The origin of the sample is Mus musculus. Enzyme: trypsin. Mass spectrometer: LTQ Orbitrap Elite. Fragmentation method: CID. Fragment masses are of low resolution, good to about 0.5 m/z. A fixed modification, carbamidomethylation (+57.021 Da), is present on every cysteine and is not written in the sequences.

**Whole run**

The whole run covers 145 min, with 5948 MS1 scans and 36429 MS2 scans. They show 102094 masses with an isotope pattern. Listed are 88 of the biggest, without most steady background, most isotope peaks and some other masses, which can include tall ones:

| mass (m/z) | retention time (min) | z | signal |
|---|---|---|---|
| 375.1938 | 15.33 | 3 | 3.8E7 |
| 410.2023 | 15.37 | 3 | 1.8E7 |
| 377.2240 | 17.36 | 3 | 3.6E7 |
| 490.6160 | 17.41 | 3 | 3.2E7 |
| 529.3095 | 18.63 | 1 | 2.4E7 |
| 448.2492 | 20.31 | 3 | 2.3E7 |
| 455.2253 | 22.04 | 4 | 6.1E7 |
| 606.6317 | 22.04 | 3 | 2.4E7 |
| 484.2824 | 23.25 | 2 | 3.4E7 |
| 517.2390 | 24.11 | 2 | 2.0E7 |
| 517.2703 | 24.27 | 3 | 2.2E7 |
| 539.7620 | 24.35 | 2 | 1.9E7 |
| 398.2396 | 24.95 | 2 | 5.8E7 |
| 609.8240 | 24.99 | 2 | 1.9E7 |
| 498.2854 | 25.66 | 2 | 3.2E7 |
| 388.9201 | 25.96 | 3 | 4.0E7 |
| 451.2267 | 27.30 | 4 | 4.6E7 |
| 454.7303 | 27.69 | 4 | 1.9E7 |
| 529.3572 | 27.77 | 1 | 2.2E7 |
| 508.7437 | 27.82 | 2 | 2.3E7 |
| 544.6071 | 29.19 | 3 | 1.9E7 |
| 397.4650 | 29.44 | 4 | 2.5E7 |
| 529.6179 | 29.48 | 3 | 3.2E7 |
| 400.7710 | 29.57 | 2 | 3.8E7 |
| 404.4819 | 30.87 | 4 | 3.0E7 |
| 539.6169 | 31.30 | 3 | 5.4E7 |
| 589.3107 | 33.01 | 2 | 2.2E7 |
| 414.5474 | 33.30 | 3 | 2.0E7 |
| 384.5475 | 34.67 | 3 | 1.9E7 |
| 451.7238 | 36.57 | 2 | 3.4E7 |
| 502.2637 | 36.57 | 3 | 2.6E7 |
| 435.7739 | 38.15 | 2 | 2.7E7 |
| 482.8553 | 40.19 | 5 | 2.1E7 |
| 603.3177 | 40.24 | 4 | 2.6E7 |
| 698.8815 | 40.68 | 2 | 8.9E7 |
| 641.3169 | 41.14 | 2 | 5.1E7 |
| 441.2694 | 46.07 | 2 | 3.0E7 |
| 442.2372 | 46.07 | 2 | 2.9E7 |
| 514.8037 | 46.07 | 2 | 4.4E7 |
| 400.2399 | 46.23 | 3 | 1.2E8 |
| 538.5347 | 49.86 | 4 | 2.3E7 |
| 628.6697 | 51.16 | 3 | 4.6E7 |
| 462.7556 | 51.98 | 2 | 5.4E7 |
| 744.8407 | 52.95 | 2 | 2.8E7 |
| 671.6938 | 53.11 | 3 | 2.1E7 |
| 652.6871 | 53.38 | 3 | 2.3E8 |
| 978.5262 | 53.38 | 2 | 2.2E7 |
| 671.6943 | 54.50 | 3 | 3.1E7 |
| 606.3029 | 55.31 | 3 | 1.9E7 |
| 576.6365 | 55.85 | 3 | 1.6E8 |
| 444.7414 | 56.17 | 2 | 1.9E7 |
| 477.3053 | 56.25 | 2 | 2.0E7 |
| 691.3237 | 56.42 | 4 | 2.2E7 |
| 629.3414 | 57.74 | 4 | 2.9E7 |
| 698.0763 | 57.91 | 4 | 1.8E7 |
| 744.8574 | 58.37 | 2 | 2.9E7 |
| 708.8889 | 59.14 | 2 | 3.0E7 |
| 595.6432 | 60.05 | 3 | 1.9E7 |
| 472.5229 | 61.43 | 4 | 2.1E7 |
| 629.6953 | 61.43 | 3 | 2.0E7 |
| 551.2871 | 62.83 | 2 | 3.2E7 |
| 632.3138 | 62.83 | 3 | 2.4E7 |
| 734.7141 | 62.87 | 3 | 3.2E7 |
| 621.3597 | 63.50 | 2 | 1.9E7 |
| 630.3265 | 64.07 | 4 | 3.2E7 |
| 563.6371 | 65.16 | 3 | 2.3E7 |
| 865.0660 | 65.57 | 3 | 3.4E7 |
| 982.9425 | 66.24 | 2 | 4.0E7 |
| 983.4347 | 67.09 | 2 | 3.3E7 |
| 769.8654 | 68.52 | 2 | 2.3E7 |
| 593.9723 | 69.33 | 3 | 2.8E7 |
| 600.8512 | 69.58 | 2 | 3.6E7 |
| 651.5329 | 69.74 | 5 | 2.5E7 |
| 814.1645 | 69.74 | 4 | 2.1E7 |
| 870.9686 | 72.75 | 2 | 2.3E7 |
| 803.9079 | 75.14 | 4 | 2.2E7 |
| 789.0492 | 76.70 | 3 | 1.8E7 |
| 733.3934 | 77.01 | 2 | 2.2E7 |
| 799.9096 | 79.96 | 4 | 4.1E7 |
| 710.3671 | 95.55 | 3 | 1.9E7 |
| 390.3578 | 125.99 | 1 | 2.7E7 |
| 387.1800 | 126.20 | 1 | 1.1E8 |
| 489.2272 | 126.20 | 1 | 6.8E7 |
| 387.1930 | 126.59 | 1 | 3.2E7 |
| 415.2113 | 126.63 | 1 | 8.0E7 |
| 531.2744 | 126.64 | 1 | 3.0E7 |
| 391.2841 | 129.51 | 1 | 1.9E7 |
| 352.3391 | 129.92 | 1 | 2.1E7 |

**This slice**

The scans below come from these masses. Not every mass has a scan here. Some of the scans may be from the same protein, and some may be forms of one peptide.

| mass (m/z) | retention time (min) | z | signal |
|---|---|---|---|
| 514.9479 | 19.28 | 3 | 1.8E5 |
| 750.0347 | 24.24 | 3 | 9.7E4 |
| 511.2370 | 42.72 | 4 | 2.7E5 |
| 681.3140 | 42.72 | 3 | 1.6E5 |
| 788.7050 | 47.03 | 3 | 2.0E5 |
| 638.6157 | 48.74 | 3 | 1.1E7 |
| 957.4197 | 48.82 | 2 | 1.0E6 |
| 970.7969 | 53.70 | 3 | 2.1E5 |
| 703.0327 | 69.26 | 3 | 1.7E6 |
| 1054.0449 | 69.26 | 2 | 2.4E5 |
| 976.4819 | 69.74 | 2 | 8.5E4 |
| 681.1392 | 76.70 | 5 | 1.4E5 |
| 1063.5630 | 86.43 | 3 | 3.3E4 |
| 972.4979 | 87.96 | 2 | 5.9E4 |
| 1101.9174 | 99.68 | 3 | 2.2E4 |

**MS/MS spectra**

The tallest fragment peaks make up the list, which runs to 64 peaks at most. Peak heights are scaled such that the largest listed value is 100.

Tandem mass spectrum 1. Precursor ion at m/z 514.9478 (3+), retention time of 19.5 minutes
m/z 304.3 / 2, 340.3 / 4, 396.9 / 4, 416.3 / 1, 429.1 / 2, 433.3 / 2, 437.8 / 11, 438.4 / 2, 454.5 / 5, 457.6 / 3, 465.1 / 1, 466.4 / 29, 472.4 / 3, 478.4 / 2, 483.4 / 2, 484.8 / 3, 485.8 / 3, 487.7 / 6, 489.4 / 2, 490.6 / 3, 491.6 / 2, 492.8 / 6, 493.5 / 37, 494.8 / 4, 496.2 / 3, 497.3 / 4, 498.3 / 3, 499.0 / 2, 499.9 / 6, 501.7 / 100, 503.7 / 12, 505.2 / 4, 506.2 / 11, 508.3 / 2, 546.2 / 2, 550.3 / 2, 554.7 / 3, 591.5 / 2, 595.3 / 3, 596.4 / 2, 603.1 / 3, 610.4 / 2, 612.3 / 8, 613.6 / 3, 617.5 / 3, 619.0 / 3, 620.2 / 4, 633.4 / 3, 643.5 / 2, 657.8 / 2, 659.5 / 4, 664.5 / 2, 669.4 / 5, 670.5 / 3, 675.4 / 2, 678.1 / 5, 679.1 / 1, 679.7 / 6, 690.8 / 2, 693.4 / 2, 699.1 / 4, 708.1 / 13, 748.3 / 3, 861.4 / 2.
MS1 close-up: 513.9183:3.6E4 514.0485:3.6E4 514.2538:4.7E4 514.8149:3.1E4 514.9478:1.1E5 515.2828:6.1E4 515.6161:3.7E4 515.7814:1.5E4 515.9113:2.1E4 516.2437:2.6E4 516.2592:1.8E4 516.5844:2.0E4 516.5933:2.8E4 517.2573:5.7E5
Identified fragments: none made
Match: no confident match

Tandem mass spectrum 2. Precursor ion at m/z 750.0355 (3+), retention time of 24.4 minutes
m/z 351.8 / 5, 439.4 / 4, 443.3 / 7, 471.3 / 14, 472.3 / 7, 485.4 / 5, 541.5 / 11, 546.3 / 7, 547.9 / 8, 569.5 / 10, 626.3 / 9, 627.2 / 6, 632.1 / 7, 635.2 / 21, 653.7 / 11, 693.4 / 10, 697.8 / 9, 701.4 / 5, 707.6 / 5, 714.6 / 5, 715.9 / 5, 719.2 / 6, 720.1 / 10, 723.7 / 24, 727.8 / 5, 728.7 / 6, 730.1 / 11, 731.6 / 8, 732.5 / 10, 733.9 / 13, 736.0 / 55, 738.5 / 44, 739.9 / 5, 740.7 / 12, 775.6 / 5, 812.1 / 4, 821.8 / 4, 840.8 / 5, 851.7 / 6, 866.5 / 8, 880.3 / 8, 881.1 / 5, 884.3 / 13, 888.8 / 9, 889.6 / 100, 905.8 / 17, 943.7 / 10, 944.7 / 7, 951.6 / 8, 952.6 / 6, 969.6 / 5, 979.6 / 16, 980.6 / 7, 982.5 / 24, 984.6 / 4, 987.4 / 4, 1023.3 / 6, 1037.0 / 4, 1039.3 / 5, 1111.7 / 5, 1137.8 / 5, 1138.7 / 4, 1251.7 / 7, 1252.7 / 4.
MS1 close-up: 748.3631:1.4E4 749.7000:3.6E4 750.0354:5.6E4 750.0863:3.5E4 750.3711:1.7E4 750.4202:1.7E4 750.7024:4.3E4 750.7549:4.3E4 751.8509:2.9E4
Identified fragments:
979.6 → y8
1137.8 → y10
569.5 → y10++
653.7 → y12++
626.3 → b13-H2O++
635.2 → b13++ or y5-NH3
980.6 → y8 isotope
1138.7 → y10 isotope
Match: GVRDEEEGAAPTGVVETTM[Oxidation]KR (fairly confident, 90%)
Protein: RIKEN cDNA 9930111J21 gene 1 (9930111J21Rik1, Q5SVP0)

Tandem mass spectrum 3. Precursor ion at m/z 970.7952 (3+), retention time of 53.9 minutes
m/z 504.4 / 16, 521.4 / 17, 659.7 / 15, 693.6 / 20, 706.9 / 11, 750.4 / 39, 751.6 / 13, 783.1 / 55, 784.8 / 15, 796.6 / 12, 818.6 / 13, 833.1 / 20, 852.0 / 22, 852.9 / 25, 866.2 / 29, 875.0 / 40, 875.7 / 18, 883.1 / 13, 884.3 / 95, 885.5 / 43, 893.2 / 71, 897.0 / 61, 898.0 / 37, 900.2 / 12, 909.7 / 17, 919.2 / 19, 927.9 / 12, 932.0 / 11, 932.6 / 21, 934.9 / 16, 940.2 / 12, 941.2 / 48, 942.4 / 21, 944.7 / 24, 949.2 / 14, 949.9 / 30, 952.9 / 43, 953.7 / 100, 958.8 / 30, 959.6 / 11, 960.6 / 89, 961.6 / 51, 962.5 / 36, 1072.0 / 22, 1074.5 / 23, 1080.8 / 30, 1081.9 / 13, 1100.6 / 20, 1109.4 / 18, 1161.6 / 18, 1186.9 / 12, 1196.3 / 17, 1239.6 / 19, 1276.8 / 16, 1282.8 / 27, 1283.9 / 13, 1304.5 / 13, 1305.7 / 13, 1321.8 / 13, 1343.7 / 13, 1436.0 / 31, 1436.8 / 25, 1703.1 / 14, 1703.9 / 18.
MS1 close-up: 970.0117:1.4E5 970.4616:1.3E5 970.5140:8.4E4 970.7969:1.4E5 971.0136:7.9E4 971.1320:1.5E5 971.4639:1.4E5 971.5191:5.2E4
Identified fragments:
521.4 → y5
693.6 → y7
750.4 → y8
960.6 → y10
1074.5 → y11
1161.6 → y12
1343.7 → b12
875.0 → b16++
1080.8 → b20++
1109.4 → b21++
504.4 → y5-NH3
909.7 → b17-H2O++
751.6 → y8 isotope
961.6 → y10 isotope
Match: ILQTDLSHSGQYSCSASNPLGTASSTAR with an M+1 precursor (leaning, 70%); or another sequence or form (doubtful, 30%)
Protein: Titin (Ttn, A2ASS6), if the peptide is right

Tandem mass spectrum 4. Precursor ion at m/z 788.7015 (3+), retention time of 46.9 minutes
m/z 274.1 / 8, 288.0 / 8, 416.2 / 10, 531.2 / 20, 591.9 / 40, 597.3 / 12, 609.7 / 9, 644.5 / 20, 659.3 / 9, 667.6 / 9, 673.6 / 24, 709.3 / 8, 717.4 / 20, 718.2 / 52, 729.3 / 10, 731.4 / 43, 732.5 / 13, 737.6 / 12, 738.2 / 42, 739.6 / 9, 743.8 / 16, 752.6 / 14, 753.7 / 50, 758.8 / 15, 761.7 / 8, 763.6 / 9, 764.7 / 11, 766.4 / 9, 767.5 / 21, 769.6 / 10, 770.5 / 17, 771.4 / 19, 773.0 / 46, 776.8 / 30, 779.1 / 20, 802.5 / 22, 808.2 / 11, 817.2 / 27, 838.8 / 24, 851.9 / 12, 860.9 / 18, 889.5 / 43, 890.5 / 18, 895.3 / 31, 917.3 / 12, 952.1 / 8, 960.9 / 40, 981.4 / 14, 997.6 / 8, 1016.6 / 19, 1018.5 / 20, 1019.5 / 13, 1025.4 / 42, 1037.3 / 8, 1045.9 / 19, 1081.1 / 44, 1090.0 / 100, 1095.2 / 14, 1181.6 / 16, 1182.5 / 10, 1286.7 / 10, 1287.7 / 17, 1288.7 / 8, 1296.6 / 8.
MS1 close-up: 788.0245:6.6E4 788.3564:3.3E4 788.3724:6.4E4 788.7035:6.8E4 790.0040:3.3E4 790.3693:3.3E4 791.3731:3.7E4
Identified fragments:
274.1 → y2
531.2 → y4
644.5 → y5
731.4 → y6
802.5 → y7
889.5 → y8
1018.5 → y9
1181.6 → y10
1296.6 → y11
717.4 → y12++
838.8 → y14++
895.3 → y15++
960.9 → y16++
1025.4 → y17++
1090.0 → y18++
288.0 → b5++
738.2 → b12++
817.2 → b14++
860.9 → b15++
917.3 → b16++
981.4 → b17++
1045.9 → b18++
709.3 → y12-NH3++
1016.6 → y17-H2O++
1081.1 → y18-H2O++
729.3 → b12-H2O++
851.9 → b15-H2O++
416.2 → a4
773.0 → b13-H2O++ or y13-NH3++
732.5 → y6 isotope
890.5 → y8 isotope
1019.5 → y9 isotope
1182.5 → y10 isotope
Match: GKEEMLN[Deamidated]QHDYESASLQEVR (leaning, 65%); or GKEEMLNQ[Deamidated]HDYESASLQEVR (doubtful, 35%)
Same sequence; the site is what is uncertain.
Protein: Alpha-actinin-3 (Actn3, O88990)

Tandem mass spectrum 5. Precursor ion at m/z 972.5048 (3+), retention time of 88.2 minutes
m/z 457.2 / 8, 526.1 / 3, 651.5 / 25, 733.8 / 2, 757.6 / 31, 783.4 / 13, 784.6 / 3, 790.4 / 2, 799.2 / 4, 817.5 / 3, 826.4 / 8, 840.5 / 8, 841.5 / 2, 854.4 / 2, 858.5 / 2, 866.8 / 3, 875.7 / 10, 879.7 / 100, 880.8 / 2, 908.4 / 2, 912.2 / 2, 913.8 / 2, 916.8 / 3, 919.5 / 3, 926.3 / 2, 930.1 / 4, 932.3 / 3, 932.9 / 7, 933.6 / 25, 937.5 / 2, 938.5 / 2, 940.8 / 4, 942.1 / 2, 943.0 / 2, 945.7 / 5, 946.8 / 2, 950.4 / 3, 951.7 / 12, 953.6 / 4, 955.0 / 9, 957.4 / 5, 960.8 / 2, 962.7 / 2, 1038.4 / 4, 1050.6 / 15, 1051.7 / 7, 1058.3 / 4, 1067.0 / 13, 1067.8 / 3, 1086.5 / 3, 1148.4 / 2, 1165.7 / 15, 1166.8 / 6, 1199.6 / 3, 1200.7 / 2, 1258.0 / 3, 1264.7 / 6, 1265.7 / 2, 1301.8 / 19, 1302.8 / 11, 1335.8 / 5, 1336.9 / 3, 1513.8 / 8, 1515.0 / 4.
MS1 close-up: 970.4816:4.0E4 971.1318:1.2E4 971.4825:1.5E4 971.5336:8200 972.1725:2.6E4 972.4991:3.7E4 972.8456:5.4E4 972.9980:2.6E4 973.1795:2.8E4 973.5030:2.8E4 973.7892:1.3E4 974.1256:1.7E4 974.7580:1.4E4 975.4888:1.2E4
Identified fragments:
783.4 → y7
840.5 → y8
953.6 → y9
1050.6 → y10
1165.7 → y11
1264.7 → y12
1335.8 → y13
858.5 → y17++
933.6 → b18++
1067.0 → b21++
817.5 → b16-H2O++
784.6 → y7 isotope
1051.7 → y10 isotope
1166.8 → y11 isotope
1265.7 → y12 isotope
Match: N[Deamidated]KFGCGPPVEIGPILAVDPLGPPTSPER (doubtful, 25%); or NKFGCGPPVEIGPILAVDPLGPPTSPER with an M+1 precursor (doubtful, 10%); or another sequence or form (leaning, 65%)
Protein: Titin (Ttn, A2ASS6), if the peptide is right

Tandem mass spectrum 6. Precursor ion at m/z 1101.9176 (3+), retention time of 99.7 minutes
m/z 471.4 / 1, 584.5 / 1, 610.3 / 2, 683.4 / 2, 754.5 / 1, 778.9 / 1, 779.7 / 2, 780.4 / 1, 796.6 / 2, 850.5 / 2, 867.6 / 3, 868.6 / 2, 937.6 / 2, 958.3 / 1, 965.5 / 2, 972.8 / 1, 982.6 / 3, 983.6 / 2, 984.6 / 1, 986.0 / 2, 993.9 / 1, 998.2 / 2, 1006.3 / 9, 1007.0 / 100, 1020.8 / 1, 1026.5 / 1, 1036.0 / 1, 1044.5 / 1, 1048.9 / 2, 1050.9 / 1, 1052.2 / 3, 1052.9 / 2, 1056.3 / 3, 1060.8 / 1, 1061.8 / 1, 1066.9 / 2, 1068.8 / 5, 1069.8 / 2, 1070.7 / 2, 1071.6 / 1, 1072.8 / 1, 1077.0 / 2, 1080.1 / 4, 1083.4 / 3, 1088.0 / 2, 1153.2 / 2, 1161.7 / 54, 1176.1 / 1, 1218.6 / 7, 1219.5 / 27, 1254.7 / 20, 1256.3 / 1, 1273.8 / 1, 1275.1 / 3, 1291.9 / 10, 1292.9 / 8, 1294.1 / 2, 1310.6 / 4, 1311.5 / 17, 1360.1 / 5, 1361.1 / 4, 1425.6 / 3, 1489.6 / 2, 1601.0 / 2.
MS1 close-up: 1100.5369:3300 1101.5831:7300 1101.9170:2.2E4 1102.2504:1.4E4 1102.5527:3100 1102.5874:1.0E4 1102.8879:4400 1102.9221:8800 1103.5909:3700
Identified fragments:
1007.0 → y17++
1161.7 → y20++
1219.5 → y21++
1254.7 → y22++
1311.5 → y23++
1425.6 → y25++
683.4 → b6
867.6 → b8
982.6 → b9
1291.9 → b12
850.5 → b8-NH3
868.6 → b8 isotope
983.6 → b9 isotope
1292.9 → b12 isotope
Match: LVNQEVLADPLVPPQ[Deamidated]LTIKDFYMTDSISR (leaning, 70%); or another sequence or form (doubtful, 30%)
Protein: NADH-ubiquinone oxidoreductase 75 kDa subunit, mitochondrial (Ndufs1, Q91VD9), if the peptide is right

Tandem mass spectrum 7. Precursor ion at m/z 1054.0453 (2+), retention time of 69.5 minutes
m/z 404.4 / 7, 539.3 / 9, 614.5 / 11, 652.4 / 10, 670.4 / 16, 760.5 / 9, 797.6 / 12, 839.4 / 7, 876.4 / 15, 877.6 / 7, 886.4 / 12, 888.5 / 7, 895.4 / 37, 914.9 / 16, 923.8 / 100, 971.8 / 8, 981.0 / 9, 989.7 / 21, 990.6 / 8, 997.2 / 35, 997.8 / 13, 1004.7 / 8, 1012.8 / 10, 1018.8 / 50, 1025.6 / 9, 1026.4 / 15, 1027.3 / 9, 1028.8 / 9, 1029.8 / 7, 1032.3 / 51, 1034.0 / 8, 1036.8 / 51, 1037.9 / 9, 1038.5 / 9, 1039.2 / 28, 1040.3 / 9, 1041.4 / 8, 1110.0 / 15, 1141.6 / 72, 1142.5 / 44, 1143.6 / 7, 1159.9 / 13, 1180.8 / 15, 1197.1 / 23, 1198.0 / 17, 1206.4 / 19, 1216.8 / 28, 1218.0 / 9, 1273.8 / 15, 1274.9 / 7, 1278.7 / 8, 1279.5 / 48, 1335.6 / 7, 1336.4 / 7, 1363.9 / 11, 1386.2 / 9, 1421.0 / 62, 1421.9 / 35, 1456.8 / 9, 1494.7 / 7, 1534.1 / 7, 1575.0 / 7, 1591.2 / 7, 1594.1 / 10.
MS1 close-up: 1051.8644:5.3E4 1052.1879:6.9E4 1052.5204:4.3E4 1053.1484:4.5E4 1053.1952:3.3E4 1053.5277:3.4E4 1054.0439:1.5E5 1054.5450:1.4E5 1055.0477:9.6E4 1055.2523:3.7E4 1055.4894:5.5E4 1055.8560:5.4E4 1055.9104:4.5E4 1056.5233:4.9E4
Identified fragments:
404.4 → y3
760.5 → y6
888.5 → y7
989.7 → y8
1159.9 → y10
1216.8 → y11
1363.9 → y12
1421.0 → y13
1534.1 → y14
1591.2 → y15
895.4 → y17++
923.8 → y18++
997.2 → y19++
1575.0 → b16
614.5 → y5-H2O
914.9 → y18-H2O++
670.4 → b7-NH3
990.6 → y8 isotope
1218.0 → y11 isotope
1421.9 → y13 isotope
Match: NFGPTGIGFGGLTQQVEKKE (confident, 99%)
Protein: Cysteine and glycine-rich protein 3 (Csrp3, P50462)

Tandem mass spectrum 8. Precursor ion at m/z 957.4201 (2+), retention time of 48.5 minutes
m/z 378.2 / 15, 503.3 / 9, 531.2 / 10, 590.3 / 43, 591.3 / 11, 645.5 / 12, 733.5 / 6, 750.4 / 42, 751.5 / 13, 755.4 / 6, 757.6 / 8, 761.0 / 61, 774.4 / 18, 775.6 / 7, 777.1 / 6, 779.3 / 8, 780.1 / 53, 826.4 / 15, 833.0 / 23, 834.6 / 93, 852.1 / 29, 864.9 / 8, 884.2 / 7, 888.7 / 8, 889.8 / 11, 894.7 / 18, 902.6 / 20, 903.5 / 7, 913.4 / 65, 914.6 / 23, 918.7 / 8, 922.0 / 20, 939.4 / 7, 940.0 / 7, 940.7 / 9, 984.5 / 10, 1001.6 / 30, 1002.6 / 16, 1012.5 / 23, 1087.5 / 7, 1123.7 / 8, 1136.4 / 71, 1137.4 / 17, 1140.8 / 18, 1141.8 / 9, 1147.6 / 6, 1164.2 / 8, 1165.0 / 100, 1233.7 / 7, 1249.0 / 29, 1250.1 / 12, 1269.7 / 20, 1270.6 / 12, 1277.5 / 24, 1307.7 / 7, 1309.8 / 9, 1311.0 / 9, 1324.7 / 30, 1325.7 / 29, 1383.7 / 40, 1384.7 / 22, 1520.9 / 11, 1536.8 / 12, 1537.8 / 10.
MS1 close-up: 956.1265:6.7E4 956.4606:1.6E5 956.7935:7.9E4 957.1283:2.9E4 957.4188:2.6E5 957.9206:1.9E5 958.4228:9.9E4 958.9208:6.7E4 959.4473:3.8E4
Identified fragments:
378.2 → y3
590.3 → y5
750.4 → y6
913.4 → y7
1012.5 → y8
1269.7 → y10
1383.7 → y11
1520.9 → y12
761.0 → y12++
834.6 → y13++
884.2 → y14++
531.2 → b4
645.5 → b5
774.4 → b6
902.6 → b7
1001.6 → b8
1324.7 → b10
1536.8 → b12
733.5 → y6-NH3
757.6 → b6-NH3
984.5 → b8-NH3
1147.6 → b9-NH3
1307.7 → b10-NH3
503.3 → a4
591.3 → y5 isotope
751.5 → y6 isotope
775.6 → b6 isotope
903.5 → b7 isotope
1002.6 → b8 isotope
1270.6 → y10 isotope
1325.7 → b10 isotope
1384.7 → y11 isotope
1537.8 → b12 isotope
Match: FVFHNEQVYCPDCAK (confident, 99%)
Protein: Four and a half LIM domains protein 1 (Fhl1, P97447)

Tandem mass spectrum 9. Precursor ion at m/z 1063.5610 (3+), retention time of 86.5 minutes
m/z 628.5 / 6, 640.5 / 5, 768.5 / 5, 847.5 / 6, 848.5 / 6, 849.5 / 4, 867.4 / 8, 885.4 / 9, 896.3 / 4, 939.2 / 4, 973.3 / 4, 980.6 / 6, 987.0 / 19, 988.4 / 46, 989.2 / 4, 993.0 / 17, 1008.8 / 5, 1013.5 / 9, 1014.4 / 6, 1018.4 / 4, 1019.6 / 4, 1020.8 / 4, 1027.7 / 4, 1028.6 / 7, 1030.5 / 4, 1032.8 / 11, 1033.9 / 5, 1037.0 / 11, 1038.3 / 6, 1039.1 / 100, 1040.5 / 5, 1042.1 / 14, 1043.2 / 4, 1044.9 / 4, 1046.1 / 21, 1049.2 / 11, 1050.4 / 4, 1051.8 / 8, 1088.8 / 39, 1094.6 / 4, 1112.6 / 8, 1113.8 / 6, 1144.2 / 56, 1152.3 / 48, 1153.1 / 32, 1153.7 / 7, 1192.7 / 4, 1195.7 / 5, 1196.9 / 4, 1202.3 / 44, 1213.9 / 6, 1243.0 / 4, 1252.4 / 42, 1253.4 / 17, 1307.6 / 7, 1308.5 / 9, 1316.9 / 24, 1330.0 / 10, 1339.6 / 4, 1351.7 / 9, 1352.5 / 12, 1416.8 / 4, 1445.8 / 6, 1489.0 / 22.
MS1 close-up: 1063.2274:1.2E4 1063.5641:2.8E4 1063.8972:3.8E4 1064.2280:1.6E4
Identified fragments:
847.5 → y7
1032.8 → y9
988.4 → y17++
1039.1 → y18++
1088.8 → y19++
1152.3 → y20++
1202.3 → y21++
1252.4 → y22++
1316.9 → y23++
1352.5 → y24++
1416.8 → y25++
1489.0 → y27++
993.0 → y27+++
885.4 → b9
1013.5 → b10
1112.6 → b11
1213.9 → b12
1094.6 → b11-H2O
1195.7 → b12-H2O
1014.4 → b10 isotope
1033.9 → y9 isotope
Match: IVSGEAQTVQVTPEN[Deamidated]LQDFVGKPVFTVER (doubtful, 25%); or IVSGEAQTVQVTPENLQ[Deamidated]DFVGKPVFTVER (doubtful, 10%); or another sequence or form (leaning, 65%)
Same sequence; the site is what is uncertain.
Protein: Lon protease homolog, mitochondrial (Lonp1, Q8CGK3), if the peptide is right

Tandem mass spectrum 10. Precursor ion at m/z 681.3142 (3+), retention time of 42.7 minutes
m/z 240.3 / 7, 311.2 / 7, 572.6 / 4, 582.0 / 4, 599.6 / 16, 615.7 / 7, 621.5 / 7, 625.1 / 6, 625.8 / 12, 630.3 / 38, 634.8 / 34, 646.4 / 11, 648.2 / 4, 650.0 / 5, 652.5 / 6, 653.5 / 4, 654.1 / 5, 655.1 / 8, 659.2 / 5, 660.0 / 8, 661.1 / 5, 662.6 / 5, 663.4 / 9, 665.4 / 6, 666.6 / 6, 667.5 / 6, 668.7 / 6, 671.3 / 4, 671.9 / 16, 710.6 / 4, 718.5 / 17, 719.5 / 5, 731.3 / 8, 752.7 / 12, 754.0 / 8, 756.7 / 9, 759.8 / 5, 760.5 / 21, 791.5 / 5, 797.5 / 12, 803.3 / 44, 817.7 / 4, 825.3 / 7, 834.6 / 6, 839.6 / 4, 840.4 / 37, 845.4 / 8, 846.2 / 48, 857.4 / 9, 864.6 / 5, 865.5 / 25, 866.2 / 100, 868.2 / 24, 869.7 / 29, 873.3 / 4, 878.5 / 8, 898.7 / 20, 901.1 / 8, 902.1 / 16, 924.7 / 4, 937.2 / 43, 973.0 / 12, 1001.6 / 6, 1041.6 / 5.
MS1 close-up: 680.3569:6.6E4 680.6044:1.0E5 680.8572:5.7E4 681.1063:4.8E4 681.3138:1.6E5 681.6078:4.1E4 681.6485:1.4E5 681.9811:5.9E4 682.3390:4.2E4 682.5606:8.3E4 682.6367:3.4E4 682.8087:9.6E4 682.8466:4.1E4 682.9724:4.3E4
Against scan 8, this peptide measures about 128.10 Da heavier. Shared peaks include scan 8's b8. Shifted by that mass, divided by the ion's charge: scan 8's y5 to 718.5 (y6 here), y6 to 878.5 (y7 here), y7 to 1041.6 (y8 here), y13++ to 898.7 (y14++ here).
Identified fragments:
718.5 → y6
878.5 → y7
1041.6 → y8
634.8 → y10++
756.7 → y12++
898.7 → y14++
599.6 → y14+++
1001.6 → b8
625.8 → y10-H2O++
719.5 → y6 isotope
Match: FVFHNEQVYCPDCAKK (confident, 99%)
Protein: Four and a half LIM domains protein 1 (Fhl1, P97447)

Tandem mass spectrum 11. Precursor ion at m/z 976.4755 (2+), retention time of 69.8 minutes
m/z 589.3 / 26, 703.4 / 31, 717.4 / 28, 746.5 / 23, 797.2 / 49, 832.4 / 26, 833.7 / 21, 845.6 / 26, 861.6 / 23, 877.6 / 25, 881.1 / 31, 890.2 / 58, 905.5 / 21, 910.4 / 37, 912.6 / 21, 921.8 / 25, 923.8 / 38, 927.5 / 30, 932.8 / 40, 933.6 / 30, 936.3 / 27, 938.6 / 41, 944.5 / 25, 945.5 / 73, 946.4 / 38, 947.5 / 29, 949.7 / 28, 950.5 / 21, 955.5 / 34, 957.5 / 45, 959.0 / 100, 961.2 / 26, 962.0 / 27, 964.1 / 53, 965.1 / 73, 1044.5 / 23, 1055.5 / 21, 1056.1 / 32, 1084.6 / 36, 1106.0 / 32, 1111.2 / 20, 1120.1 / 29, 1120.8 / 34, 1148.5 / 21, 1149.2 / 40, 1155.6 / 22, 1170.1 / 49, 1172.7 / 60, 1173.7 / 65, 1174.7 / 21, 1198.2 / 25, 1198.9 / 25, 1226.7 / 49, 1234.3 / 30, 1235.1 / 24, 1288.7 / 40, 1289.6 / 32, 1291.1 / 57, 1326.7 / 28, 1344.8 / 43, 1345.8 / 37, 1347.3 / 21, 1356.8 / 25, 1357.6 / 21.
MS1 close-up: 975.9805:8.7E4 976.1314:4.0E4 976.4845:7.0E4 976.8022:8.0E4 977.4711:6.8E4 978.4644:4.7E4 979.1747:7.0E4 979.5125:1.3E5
Identified fragments:
703.4 → y6
832.4 → y7
945.5 → y8
1044.5 → y9
1173.7 → y10
1288.7 → y11
1345.8 → y12
927.5 → y8-H2O
1155.6 → y10-H2O
589.3 → b5-H2O
946.4 → y8 isotope
1174.7 → y10 isotope
1289.6 → y11 isotope
Match: ATWTFGDQ[Deamidated]VLEEGDRVK (fairly confident, 85%); or ATWTFGDQVLEEGDRVK with an M+1 precursor (doubtful, 10%)
The 1 Da shift has two readings: isotope or deamidation.
Protein: Titin (Ttn, A2ASS6)

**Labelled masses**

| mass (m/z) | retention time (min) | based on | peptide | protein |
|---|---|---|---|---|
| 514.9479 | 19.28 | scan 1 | not assigned | - |
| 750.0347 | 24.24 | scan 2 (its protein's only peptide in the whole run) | GVRDEEEGAAPTGVVETTM[Oxidation]KR | RIKEN cDNA 9930111J21 gene 1 (Q5SVP0) (rests on one peptide) |
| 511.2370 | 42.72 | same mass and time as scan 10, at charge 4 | FVFHNEQVYCPDCAKK | Fhl1 |
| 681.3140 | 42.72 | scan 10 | FVFHNEQVYCPDCAKK | Fhl1 |
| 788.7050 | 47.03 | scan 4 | GKEEMLN[Deamidated]QHDYESASLQEVR (site uncertain) | Actn3 |
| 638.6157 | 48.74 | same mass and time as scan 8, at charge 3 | FVFHNEQVYCPDCAK | Fhl1 |
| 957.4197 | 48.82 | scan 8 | FVFHNEQVYCPDCAK | Fhl1 |
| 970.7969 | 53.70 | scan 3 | ILQTDLSHSGQYSCSASNPLGTASSTAR with an M+1 precursor (uncertain) | Ttn, if the peptide is right |
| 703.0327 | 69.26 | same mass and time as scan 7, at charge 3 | NFGPTGIGFGGLTQQVEKKE | Csrp3 |
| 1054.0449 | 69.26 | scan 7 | NFGPTGIGFGGLTQQVEKKE | Csrp3 |
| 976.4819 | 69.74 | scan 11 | ATWTFGDQ[Deamidated]VLEEGDRVK | Ttn |
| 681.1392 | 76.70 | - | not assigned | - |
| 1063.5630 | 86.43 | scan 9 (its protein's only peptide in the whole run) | IVSGEAQTVQVTPEN[Deamidated]LQDFVGKPVFTVER (only a guess) | Lonp1, if the peptide is right (rests on one peptide) |
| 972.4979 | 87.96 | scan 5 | N[Deamidated]KFGCGPPVEIGPILAVDPLGPPTSPER (only a guess) | Ttn, if the peptide is right |
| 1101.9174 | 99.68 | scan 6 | LVNQEVLADPLVPPQ[Deamidated]LTIKDFYMTDSISR (uncertain) | Ndufs1, if the peptide is right |

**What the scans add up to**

- Scans 8 and 10: 2 peptides of Four and a half LIM domains protein 1 (Fhl1, P97447). These scans cover residues 264-279 of its 280 residues.